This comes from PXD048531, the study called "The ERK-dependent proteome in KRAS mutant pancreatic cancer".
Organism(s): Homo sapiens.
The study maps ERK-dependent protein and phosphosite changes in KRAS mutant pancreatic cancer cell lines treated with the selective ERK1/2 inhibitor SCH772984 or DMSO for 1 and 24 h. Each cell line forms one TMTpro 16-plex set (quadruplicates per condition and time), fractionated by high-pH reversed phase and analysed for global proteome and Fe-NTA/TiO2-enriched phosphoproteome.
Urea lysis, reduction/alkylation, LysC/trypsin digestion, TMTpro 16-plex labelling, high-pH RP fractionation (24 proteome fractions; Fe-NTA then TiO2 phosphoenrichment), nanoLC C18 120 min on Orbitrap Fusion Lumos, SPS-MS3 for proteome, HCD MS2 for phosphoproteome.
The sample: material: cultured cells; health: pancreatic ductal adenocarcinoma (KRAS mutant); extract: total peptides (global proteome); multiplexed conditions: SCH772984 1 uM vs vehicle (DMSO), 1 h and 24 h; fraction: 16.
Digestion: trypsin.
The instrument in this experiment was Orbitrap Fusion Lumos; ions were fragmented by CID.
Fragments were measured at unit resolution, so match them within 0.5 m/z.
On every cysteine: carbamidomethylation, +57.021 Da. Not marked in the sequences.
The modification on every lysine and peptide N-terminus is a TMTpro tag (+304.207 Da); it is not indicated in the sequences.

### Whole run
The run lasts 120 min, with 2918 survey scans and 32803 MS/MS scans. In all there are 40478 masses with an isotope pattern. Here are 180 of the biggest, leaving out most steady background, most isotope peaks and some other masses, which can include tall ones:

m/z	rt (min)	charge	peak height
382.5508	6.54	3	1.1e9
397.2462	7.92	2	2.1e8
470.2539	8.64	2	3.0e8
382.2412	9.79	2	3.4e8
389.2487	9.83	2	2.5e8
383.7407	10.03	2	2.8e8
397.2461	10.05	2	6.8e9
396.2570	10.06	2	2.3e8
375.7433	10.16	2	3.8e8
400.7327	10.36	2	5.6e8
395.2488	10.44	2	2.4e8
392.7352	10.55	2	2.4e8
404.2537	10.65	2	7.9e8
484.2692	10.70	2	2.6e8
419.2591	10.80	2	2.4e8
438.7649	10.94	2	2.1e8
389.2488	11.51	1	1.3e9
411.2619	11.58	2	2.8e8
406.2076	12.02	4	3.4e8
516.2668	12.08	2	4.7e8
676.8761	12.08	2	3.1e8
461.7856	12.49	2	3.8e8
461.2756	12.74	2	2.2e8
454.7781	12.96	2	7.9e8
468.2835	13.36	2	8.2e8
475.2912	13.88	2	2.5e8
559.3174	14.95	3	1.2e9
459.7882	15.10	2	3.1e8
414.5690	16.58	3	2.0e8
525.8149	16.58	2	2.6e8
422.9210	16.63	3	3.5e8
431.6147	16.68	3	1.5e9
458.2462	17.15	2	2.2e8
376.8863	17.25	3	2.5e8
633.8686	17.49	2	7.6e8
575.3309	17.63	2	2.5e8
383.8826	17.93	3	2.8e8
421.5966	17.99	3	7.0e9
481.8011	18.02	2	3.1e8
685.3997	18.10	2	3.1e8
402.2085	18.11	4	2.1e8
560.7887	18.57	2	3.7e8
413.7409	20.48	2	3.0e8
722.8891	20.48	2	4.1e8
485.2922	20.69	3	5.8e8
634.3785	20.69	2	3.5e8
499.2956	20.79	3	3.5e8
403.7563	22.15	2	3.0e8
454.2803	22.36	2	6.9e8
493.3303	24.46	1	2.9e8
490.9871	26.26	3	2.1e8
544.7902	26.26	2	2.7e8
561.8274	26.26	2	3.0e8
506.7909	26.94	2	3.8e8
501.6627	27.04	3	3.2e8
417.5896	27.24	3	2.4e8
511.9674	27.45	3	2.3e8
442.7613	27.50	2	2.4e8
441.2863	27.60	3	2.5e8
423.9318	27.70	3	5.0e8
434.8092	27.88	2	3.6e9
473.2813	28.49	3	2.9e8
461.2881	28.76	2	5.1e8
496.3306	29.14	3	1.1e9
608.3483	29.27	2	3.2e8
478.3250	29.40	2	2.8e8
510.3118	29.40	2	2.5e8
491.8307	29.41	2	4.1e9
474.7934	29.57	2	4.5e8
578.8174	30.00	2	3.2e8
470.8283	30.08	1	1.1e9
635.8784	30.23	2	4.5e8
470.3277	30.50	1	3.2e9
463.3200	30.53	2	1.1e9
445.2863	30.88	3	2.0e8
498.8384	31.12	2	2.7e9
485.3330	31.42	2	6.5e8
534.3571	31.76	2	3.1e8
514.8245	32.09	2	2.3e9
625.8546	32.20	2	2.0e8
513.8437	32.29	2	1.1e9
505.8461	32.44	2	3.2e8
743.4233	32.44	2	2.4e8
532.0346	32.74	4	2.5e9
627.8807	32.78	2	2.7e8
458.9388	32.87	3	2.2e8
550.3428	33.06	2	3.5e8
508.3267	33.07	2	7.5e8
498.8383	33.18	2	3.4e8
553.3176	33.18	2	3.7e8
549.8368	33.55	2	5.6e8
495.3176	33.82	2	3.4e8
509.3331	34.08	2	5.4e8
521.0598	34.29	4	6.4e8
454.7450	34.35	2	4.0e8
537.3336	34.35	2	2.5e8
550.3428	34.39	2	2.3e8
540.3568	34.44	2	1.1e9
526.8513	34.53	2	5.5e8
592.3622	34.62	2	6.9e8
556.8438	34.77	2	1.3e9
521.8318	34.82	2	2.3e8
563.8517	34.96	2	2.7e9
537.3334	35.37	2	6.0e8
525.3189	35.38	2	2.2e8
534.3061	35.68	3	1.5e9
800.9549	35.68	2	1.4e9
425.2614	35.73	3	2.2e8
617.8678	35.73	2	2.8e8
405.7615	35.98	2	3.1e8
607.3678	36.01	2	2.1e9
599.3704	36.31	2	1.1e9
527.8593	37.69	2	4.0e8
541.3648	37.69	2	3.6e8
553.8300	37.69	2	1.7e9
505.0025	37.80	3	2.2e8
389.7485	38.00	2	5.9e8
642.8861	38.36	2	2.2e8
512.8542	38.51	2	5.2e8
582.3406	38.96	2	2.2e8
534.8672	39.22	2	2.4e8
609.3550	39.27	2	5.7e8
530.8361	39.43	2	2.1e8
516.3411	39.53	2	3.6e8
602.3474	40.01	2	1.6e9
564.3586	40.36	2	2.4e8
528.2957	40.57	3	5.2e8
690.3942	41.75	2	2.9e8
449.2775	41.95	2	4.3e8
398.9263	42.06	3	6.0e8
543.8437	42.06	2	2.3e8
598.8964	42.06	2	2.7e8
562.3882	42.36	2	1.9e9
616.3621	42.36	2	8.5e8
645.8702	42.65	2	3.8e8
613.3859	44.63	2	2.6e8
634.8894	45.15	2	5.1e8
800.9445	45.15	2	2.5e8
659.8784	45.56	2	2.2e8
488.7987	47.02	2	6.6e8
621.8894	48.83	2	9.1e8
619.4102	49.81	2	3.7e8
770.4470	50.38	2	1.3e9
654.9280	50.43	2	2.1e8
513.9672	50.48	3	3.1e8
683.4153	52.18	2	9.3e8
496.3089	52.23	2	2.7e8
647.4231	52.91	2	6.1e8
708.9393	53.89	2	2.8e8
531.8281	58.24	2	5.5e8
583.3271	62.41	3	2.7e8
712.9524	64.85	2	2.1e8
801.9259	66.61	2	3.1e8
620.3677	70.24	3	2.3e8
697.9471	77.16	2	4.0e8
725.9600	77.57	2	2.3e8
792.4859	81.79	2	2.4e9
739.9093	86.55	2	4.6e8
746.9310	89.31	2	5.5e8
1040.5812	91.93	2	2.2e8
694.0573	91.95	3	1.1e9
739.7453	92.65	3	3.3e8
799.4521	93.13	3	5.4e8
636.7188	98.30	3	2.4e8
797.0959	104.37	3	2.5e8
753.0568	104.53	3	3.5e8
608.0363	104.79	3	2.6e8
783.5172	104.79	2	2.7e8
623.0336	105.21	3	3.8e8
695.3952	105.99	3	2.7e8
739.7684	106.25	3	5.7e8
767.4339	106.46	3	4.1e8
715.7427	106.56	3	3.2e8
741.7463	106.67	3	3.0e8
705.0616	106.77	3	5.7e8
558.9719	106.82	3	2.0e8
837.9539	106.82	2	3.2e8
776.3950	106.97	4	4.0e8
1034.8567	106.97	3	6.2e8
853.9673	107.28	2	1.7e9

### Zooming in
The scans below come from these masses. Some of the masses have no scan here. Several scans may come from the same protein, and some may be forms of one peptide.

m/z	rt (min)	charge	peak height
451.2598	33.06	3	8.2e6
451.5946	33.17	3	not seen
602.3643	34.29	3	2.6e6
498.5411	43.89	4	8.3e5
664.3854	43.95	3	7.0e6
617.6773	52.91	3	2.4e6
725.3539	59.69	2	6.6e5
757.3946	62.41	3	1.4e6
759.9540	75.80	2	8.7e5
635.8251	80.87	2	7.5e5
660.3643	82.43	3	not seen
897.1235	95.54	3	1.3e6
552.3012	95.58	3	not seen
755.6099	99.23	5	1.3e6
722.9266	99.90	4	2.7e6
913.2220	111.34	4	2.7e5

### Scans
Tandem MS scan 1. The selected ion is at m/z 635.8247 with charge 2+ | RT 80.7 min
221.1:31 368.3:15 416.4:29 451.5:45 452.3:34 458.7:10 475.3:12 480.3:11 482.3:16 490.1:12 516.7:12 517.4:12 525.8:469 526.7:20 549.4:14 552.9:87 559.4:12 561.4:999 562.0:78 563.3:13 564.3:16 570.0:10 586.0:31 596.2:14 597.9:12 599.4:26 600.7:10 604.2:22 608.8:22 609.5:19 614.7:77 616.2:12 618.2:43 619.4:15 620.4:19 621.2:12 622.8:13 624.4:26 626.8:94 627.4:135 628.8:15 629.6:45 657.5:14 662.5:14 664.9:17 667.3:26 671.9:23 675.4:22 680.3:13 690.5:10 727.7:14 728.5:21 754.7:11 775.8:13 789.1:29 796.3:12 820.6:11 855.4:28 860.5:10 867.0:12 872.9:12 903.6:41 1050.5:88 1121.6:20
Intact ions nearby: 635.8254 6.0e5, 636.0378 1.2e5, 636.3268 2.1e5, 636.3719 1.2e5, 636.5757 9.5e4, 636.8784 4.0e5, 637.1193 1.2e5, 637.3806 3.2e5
Annotated peaks: 221.1 [y2]; 667.3 [y6]; 604.2 [b3]; 675.4 [b4]; 903.6 [b6]; 1050.5 [b7]; 1121.6 [b8]; 626.8 [p-H2O++]
Possible sequences:
  GLEANNFAM (99%)
From: Signal peptide peptidase (HM13, Q8TCT9)

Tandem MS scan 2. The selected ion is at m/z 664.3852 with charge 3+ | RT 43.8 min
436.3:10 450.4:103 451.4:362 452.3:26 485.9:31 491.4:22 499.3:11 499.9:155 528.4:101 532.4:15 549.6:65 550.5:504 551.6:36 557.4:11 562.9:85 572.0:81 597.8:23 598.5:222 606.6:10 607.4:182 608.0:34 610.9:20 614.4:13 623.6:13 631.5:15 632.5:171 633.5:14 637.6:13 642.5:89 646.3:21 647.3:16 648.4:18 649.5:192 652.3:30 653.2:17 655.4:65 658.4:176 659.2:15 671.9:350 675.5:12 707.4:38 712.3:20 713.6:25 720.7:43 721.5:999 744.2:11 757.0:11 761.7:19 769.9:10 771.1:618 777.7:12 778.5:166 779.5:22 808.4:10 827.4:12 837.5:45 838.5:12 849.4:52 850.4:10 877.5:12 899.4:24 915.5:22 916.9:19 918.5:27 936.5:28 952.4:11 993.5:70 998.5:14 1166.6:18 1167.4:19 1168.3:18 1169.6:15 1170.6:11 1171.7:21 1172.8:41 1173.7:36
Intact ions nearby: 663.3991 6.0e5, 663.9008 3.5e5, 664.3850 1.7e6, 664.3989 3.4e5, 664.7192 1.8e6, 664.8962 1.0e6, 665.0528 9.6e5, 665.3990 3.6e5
Annotated peaks: 451.4 [y1]; 550.5 [y2]; 649.5 [y3]; 778.5 [y4]; 849.4 [y5]; 936.5 [y6]; 993.5 [y7]; 642.5 [b3]; 713.6 [b4]; 899.4 [b6]; 450.4 [b6++]; 499.9 [b7++]; 528.4 [b8++]; 572.0 [b9++]; 607.4 [b10++]; 671.9 [b11++]; 721.5 [b12++]; 771.1 [b13++]; 632.5 [y3-NH3]; 562.9 [b9-H2O++]; 598.5 [b10-H2O++]; 658.4 [p-H2O+++]; 452.3 [y1 isotope]; 551.6 [y2 isotope]; 633.5 [y3-NH3 isotope]; 779.5 [y4 isotope]; 850.4 [y5 isotope]
Possible sequences:
  TVHAGEVGSAEVVK (99%)
From: Adenosine deaminase (ADA, P00813)

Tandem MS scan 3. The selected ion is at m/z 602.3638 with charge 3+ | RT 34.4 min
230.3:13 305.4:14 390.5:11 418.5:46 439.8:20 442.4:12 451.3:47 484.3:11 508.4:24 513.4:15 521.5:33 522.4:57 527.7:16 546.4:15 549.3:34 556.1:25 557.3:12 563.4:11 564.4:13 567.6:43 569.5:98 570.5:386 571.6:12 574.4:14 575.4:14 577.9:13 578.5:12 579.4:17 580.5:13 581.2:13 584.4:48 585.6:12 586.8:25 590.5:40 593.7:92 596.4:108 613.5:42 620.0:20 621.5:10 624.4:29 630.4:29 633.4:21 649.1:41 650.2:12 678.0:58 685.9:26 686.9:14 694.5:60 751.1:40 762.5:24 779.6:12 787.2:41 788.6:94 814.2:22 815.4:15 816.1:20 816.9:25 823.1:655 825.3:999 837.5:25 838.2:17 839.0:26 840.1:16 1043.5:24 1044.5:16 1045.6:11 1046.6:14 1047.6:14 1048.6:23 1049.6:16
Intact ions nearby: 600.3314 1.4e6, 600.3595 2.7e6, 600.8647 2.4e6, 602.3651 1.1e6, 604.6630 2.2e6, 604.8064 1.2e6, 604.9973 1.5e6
Annotated peaks: 451.3 [y1]; 1043.5 [y3]; 522.4 [y3++]; 586.8 [y4++]; 630.4 [y5++]; 694.5 [y6++]; 418.5 [b1]; 633.4 [b3]; 762.5 [b4]; 678.0 [b6++]; 596.4 [p-H2O+++]; 1044.5 [y3 isotope]
Possible sequences:
  LQSECKK (90%)
From: ARF GTPase-activating protein GIT2 (GIT2, Q14161)

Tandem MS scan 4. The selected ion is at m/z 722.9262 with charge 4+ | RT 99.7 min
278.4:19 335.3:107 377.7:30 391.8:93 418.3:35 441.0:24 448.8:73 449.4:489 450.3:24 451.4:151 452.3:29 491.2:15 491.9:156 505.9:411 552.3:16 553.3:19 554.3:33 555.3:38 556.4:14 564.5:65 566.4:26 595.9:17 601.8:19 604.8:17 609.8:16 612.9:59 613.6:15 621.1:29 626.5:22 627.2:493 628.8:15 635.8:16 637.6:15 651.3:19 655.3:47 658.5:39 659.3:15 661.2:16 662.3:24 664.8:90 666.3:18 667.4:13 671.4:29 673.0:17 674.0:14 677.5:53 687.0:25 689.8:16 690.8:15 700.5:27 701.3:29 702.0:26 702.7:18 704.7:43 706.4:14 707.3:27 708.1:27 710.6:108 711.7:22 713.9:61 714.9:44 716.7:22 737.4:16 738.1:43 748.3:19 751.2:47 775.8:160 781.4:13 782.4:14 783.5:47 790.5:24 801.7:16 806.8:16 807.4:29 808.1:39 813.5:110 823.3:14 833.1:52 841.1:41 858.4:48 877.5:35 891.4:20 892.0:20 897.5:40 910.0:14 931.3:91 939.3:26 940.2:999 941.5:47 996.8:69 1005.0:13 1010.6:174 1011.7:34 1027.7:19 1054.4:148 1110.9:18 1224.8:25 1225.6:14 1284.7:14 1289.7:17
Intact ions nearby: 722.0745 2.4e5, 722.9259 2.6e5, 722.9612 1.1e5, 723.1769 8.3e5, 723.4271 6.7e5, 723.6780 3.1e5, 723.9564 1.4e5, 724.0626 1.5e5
Annotated peaks: 451.4 [y1]; 677.5 [y3]; 877.5 [y5]; 1224.8 [y8]; 790.5 [y11++]; 841.1 [y12++]; 940.2 [y14++]; 627.2 [y14+++]; 996.8 [y15++]; 664.8 [y15+++]; 1054.4 [y16++]; 418.3 [b1]; 555.3 [b2]; 335.3 [b3++]; 391.8 [b4++]; 897.5 [b5]; 449.4 [b5++]; 1010.6 [b6]; 505.9 [b6++]; 783.5 [b11++]; 775.8 [b18+++]; 813.5 [b19+++]; 931.3 [y14-H2O++]; 710.6 [b10-H2O++]; 452.3 [y1 isotope]; 556.4 [b2 isotope]; 1011.7 [b6 isotope]; 1225.6 [y8 isotope]
Possible sequences:
  IHNIDIPTTQQVPHIEALLK (99%)
From: Structural maintenance of chromosomes flexible hinge domain-containing protein 1 (SMCHD1, A6NHR9)

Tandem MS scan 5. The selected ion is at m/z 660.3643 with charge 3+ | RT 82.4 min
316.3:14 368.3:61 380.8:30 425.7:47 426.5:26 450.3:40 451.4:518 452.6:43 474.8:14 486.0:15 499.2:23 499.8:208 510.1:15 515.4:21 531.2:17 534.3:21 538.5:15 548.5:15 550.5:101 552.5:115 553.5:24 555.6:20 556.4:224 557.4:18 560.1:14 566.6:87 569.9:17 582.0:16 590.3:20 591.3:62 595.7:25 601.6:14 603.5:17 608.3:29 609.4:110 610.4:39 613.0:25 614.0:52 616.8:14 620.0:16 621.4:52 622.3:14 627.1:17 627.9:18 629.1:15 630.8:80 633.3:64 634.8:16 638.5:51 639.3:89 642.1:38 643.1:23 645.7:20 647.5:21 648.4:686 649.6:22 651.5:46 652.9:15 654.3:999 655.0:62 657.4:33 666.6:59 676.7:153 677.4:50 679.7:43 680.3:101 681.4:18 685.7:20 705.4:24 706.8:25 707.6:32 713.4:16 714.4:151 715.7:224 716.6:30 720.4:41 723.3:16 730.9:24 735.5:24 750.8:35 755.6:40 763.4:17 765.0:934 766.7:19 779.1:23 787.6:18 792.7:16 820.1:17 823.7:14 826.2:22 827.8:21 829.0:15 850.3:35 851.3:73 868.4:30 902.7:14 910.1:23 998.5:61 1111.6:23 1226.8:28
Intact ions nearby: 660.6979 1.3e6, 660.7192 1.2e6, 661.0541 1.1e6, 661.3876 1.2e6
Annotated peaks: 451.4 [y1]; 552.5 [y2]; 609.4 [y3]; 666.6 [y4]; 868.4 [y6]; 680.3 [y10++]; 730.9 [y11++]; 998.5 [b6]; 499.8 [b6++]; 1111.6 [b7]; 1226.8 [b8]; 714.4 [b11++]; 765.0 [b12++]; 735.5 [y5-H2O]; 676.7 [b10-H2O++]; 648.4 [b9-H2O++ or y4-H2O]; 654.3 [p-H2O+++]; 452.6 [y1 isotope]; 553.5 [y2 isotope]; 610.4 [y3 isotope]
Possible sequences:
  TLTCAFLDSGGTK (99%)
From: Serine-protein kinase ATM (ATM, Q13315)

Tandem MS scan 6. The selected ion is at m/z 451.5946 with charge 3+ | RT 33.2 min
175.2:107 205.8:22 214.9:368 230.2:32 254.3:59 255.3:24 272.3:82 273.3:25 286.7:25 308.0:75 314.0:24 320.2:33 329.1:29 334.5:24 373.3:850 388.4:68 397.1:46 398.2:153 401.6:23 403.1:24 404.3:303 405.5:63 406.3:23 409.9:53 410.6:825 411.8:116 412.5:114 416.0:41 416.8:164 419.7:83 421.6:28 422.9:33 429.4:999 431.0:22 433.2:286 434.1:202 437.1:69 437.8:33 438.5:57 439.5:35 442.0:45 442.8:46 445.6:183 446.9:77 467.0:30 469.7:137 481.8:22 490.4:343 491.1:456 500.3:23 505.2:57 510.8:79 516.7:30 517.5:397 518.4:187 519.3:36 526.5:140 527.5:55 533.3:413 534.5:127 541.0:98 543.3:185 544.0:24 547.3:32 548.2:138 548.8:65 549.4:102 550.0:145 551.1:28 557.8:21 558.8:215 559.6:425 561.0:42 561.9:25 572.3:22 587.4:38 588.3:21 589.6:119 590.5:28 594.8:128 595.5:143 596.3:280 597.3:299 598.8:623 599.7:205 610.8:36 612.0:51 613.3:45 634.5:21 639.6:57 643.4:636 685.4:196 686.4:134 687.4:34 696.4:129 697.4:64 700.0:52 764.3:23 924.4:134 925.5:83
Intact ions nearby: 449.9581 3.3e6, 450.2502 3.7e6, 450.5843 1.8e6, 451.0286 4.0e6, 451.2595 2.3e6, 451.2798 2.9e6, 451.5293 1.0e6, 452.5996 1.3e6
Annotated peaks: 175.2 [y1]; 214.9 [y3++]; 543.3 [y4]; 410.6 [y6++]; 404.3 [b1]; 533.3 [b2]; 696.4 [b3]; 924.4 [b5]; 541.0 [b6++]; 589.6 [b7++]; 272.3 [y2 or y4++]; 445.6 [p-H2O+++]; 534.5 [b2 isotope]; 697.4 [b3 isotope]; 925.5 [b5 isotope]
Possible sequences:
  VEYIDRPR via the M+1 peak (90%)
From: BTB/POZ domain-containing protein 1 (BTBD1, Q9H0C5)

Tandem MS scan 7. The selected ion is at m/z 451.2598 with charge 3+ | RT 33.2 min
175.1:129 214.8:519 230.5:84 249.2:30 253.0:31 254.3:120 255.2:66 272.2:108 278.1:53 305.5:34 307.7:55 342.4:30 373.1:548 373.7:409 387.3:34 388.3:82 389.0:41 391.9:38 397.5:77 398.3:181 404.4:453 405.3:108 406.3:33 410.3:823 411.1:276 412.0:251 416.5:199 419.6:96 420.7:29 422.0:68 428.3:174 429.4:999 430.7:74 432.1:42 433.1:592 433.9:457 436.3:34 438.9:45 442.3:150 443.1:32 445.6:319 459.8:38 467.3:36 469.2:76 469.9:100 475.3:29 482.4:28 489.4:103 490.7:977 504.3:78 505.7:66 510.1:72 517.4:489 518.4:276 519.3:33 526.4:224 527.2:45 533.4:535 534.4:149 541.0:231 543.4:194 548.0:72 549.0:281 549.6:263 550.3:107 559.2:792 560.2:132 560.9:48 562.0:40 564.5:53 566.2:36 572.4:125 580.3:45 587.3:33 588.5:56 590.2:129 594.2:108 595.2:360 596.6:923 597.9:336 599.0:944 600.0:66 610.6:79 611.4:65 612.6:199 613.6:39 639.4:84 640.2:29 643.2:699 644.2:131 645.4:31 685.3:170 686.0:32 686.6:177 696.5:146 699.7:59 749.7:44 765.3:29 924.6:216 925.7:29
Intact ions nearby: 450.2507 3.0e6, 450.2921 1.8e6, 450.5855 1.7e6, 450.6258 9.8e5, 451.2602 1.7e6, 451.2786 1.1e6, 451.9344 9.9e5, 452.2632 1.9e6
Annotated peaks: 175.1 [y1]; 428.3 [y3]; 214.8 [y3++]; 543.4 [y4]; 404.4 [b1]; 533.4 [b2]; 696.5 [b3]; 924.6 [b5]; 541.0 [b6++]; 272.2 [y2 or y4++]; 410.3 [y6++ or y3-H2O]; 445.6 [p-H2O+++]; 534.4 [b2 isotope]; 925.7 [b5 isotope]
Possible sequences:
  VEYIDRPR (99%)
From: BTB/POZ domain-containing protein 1 (BTBD1, Q9H0C5)

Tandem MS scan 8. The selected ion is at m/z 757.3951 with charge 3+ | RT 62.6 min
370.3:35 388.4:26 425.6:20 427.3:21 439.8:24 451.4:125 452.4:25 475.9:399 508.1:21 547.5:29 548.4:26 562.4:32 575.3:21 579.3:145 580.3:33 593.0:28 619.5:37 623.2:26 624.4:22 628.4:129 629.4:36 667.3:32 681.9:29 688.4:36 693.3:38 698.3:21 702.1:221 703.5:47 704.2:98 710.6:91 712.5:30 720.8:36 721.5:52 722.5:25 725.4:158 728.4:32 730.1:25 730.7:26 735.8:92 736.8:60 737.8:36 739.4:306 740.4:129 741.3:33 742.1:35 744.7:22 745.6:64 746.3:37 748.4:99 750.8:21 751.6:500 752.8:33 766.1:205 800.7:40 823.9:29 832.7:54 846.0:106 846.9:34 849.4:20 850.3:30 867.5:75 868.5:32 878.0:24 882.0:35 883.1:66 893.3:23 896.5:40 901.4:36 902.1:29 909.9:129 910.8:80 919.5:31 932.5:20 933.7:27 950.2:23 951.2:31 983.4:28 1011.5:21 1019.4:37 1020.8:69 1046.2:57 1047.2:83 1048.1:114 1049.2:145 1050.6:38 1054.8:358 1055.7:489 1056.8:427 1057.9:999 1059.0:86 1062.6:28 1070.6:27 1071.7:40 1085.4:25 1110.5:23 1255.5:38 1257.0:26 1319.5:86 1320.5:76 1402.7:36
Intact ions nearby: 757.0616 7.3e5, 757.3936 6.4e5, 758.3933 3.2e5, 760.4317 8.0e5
Annotated peaks: 451.4 [y1]; 579.3 [y2]; 739.4 [y3]; 867.5 [y4]; 1085.4 [y6]; 1319.5 [y8]; 475.9 [b5++]; 1255.5 [b8]; 628.4 [b8++]; 1402.7 [b9]; 702.1 [b9++]; 846.0 [b11++]; 909.9 [b12++]; 849.4 [y4-H2O]; 704.2 [b3-NH3]; 766.1 [b10++ or y10-H2O++]; 452.4 [y1 isotope]; 580.3 [y2 isotope]; 740.4 [y3 isotope]; 868.5 [y4 isotope]; 1320.5 [y8 isotope]
Possible sequences:
  YRPNDFSAFQCQK via the M+1 peak (99%)
From: Serine-protein kinase ATM (ATM, Q13315)

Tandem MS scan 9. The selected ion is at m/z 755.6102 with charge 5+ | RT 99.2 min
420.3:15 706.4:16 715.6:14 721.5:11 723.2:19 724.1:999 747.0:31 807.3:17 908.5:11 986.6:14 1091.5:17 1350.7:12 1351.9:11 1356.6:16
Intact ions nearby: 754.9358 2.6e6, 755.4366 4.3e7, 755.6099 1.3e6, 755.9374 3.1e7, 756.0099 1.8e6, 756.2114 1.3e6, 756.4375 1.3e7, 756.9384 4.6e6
Annotated peaks: -
Possible sequences: none found

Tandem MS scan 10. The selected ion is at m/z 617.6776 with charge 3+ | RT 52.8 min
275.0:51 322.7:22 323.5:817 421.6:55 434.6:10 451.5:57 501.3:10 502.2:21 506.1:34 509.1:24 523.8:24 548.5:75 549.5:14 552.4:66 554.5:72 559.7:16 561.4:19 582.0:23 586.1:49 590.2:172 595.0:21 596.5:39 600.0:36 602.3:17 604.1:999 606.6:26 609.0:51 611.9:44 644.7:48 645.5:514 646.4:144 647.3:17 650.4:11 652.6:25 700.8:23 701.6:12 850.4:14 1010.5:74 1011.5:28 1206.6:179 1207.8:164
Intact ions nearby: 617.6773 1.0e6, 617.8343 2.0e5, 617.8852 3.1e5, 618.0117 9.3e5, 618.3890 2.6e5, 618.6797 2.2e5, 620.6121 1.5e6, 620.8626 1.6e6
Annotated peaks: 451.5 [y1]; 548.5 [y2]; 275.0 [y2++]; 645.5 [y3]; 323.5 [y3++]; 850.4 [b5]; 1010.5 [b6]; 554.5 [b7++]; 1206.6 [b8]; 604.1 [b8++]; 652.6 [b9++]; 700.8 [b10++]; 595.0 [b8-H2O++]; 611.9 [p-H2O+++]; 549.5 [y2 isotope]; 646.4 [y3 isotope]; 1011.5 [b6 isotope]; 1207.8 [b8 isotope]
Possible sequences:
  VETTDCPVPPK (99%)
From: Structural maintenance of chromosomes flexible hinge domain-containing protein 1 (SMCHD1, A6NHR9)

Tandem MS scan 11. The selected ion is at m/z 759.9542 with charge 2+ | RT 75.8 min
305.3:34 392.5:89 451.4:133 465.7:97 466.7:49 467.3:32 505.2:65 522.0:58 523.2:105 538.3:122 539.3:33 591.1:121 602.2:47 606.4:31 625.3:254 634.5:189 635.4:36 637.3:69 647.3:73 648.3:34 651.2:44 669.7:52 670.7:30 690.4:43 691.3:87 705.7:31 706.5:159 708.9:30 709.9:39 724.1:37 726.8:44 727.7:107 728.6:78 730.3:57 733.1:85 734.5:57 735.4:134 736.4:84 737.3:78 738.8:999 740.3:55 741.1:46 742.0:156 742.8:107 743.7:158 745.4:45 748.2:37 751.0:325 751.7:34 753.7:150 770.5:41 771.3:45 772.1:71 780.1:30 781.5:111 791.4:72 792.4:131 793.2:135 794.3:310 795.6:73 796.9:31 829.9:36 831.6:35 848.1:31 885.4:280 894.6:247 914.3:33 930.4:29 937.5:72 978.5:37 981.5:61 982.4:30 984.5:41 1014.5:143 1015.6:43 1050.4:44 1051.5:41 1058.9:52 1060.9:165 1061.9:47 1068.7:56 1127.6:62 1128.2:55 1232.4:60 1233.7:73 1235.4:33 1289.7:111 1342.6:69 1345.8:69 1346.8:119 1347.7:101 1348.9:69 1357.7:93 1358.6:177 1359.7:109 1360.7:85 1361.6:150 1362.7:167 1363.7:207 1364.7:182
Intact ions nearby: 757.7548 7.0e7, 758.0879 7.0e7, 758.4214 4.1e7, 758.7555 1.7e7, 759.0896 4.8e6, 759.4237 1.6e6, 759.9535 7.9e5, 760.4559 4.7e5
Annotated peaks: 451.4 [y1]; 538.3 [y2]; 625.3 [y3]; 738.8 [y4]; 885.4 [y5]; 1014.5 [y6]; 1127.6 [y7]; 392.5 [b1]; 505.2 [b2]; 634.5 [b3]; 781.5 [b4]; 894.6 [b5]; 981.5 [b6]; 1068.7 [b7]; 606.4 [a3]; 751.0 [p-H2O++]; 539.3 [y2 isotope]; 635.4 [b3 isotope]; 982.4 [b6 isotope]; 1015.6 [y6 isotope]
Possible sequences:
  SIEFLSSK (99%)
From: 5-taurinomethyluridine-[tRNA] synthase subunit MTO1, mitochondrial (MTO1, Q9Y2Z2)

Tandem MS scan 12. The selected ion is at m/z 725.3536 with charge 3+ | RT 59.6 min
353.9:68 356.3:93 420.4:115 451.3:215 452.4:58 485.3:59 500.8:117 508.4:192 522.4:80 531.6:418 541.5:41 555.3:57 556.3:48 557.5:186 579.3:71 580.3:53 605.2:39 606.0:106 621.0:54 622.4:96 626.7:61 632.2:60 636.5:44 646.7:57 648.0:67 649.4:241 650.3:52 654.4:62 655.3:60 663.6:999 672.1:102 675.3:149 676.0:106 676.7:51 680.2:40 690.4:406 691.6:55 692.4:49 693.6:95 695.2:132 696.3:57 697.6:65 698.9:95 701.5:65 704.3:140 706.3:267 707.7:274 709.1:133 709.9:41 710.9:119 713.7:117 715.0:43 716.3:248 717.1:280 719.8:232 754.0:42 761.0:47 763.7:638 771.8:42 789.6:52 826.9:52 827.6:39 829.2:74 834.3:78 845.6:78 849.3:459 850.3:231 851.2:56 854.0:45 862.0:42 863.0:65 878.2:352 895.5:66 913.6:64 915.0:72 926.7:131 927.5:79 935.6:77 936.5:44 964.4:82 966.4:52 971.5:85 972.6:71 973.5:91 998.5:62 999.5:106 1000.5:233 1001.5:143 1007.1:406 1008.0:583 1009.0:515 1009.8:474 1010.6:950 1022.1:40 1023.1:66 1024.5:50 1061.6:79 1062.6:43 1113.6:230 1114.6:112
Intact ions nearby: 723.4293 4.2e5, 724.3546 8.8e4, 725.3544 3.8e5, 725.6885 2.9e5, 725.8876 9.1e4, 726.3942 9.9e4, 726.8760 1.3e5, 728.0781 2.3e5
Annotated peaks: 485.3 [y3]; 849.3 [y6]; 964.4 [y7]; 763.7 [y9++]; 878.2 [y11++]; 420.4 [b1]; 649.4 [b3]; 606.0 [b5++]; 663.6 [b6++]; 1000.5 [b11++]; 650.3 [b3 isotope]; 850.3 [y6 isotope]
Possible sequences:
  DNDKEDGCFYFR (85%)
From: Structural maintenance of chromosomes flexible hinge domain-containing protein 1 (SMCHD1, A6NHR9)

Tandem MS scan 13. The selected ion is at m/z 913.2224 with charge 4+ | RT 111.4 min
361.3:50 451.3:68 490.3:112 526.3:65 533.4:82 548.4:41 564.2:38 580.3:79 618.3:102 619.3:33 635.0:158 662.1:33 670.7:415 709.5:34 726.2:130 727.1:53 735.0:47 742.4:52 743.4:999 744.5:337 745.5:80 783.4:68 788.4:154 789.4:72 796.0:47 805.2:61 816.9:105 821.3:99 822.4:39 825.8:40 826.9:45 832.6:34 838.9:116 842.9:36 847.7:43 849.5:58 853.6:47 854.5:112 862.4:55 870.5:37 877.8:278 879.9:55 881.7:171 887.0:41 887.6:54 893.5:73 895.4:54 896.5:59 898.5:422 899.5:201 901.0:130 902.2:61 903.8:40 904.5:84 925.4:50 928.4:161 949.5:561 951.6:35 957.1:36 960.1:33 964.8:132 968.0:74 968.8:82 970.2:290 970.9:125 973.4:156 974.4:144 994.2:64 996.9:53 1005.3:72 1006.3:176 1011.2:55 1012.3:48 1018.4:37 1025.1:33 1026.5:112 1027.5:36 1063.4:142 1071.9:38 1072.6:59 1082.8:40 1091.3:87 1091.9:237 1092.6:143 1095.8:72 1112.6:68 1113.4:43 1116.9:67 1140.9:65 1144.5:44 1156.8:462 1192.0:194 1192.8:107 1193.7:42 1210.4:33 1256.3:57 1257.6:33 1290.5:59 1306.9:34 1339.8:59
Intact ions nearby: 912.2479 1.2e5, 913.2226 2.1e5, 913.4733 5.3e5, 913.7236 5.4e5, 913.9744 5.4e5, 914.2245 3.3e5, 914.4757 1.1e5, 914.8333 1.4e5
Annotated peaks: 490.3 [y4]; 618.3 [y5]; 788.4 [y7]; 973.4 [y9]; 1072.6 [y10]; 898.5 [y17++]; 1063.4 [y20++]; 1091.9 [y21++]; 1192.0 [y23++]; 533.4 [b2]; 743.4 [b4]; 1026.5 [b6]; 635.0 [b8++]; 1339.8 [b9]; 670.7 [b9++]; 619.3 [y5 isotope]; 744.5 [b4 isotope]; 789.4 [y7 isotope]; 1027.5 [b6 isotope]
Possible sequences:
  VEPIPWNQAEGDLTPDEVVALVGQGLQEGER (99%)
From: Adenosine deaminase (ADA, P00813)

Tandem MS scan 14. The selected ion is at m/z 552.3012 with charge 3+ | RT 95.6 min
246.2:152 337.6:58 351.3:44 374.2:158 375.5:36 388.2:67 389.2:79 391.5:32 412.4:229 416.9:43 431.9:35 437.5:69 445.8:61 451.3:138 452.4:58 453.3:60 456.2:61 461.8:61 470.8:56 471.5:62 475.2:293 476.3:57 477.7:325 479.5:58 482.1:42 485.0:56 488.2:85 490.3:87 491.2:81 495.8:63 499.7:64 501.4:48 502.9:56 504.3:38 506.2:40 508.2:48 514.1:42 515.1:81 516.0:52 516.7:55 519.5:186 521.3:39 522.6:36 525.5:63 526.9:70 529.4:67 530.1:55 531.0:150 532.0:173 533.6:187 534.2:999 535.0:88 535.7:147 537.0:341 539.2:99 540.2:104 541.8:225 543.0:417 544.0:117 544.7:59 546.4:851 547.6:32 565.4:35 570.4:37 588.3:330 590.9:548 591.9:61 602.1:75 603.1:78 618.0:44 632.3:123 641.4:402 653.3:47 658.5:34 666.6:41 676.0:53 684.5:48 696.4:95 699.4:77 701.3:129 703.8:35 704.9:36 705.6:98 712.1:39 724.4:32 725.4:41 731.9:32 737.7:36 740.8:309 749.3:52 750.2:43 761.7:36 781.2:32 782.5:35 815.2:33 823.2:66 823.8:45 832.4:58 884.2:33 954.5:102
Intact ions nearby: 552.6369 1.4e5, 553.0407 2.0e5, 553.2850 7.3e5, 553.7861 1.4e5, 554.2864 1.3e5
Annotated peaks: 246.2 [y2]; 374.2 [y3]; 475.2 [y4]; 588.3 [y5]; 701.3 [y6]; 832.4 [y7]; 490.3 [y8++]; 412.4 [b5++]; 954.5 [b6]; 477.7 [b6++]; 534.2 [b7++]; 590.9 [b8++]; 641.4 [b9++]; 705.6 [b10++]; 740.8 [b11++]; 696.4 [b10-H2O++]; 546.4 [p-H2O+++]; 476.3 [y4 isotope]
Possible sequences:
  ADNAFMLLTQAR (99%)
From: BTB/POZ domain-containing protein 1 (BTBD1, Q9H0C5) (or a close relative)

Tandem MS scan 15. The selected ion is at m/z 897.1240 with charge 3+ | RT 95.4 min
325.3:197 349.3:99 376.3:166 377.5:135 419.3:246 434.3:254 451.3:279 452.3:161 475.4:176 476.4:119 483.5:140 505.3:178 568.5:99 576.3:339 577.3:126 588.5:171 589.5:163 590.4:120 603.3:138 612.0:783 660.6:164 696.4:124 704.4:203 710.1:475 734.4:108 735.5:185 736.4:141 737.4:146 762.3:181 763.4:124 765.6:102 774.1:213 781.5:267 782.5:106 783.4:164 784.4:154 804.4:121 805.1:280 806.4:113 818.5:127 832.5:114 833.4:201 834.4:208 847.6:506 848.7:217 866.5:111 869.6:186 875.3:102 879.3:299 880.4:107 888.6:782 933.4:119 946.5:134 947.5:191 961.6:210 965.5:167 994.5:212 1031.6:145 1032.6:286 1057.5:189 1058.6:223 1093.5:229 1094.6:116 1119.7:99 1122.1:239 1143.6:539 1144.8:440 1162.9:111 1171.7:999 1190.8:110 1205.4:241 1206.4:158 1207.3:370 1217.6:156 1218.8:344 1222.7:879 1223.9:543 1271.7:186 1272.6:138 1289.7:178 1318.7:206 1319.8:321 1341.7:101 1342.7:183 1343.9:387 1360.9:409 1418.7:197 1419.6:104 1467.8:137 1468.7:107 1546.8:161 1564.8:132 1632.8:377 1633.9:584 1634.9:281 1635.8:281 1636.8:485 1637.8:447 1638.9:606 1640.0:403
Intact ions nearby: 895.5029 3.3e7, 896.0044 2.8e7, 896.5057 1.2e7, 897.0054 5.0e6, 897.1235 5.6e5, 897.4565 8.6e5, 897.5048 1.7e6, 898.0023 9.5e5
Annotated peaks: 349.3 [y3]; 576.3 [y5]; 832.5 [y7]; 933.4 [y8]; 1143.6 [y10]; 1271.7 [y11]; 1467.8 [y13]; 419.3 [b1]; 603.3 [b3]; 818.5 [b5]; 965.5 [b6]; 1093.5 [b7]; 1222.7 [b8]; 612.0 [b8++]; 1319.8 [b9]; 1418.7 [b10]; 710.1 [b10++]; 1546.8 [b11]; 774.1 [b11++]; 879.3 [b13++]; 947.5 [b6-H2O]; 704.4 [y6 or b4]; 577.3 [y5 isotope]; 1094.6 [b7 isotope]; 1223.9 [b8 isotope]; 1272.6 [y11 isotope]; 1419.6 [b10 isotope]; 1468.7 [y13 isotope]
Possible sequences:
  NPSTNFQEPVQPLTQQQVAQM (90%)
From: Spermidine synthase (SRM, P19623)

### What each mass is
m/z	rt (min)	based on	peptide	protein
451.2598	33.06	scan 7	VEYIDRPR	BTBD1
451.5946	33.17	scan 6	VEYIDRPR via the M+1 peak	BTBD1
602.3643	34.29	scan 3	LQSECKK	GIT2
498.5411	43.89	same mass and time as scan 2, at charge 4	TVHAGEVGSAEVVK	ADA
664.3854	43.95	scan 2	TVHAGEVGSAEVVK	ADA
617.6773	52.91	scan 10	VETTDCPVPPK	SMCHD1
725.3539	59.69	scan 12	DNDKEDGCFYFR	SMCHD1
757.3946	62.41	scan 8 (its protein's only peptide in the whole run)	YRPNDFSAFQCQK via the M+1 peak	ATM (rests on one peptide)
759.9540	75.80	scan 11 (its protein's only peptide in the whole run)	SIEFLSSK	MTO1 (rests on one peptide)
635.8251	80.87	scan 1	GLEANNFAM	HM13
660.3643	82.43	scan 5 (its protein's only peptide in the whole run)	TLTCAFLDSGGTK	ATM (rests on one peptide)
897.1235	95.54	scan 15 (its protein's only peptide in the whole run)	NPSTNFQEPVQPLTQQQVAQM	SRM (rests on one peptide)
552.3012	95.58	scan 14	ADNAFMLLTQAR	BTBD1 (or a close relative)
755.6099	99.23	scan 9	unassigned	-
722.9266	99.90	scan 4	IHNIDIPTTQQVPHIEALLK	SMCHD1
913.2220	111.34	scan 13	VEPIPWNQAEGDLTPDEVVALVGQGLQEGER	ADA

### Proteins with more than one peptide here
- Scans 2 and 13: 2 peptides of Adenosine deaminase (ADA, P00813). These scans cover residues 112-142 and 212-225 of its 363 residues.
- Scans 4, 10 and 12: 3 peptides of Structural maintenance of chromosomes flexible hinge domain-containing protein 1 (SMCHD1, A6NHR9). These scans cover residues 1438-1449, 1674-1693 and 1977-1987 of its 2005 residues.
- Scans 5 and 8: 2 peptides of Serine-protein kinase ATM (ATM, Q13315). These scans cover residues 1808-1820 and 2791-2803 of its 3056 residues.
- Scans 6, 7 and 14: 2 peptides of BTB/POZ domain-containing protein 1 (BTBD1, Q9H0C5). These scans cover residues 177-188 and 315-322 of its 482 residues. 1 of the peptides could also come from a close relative.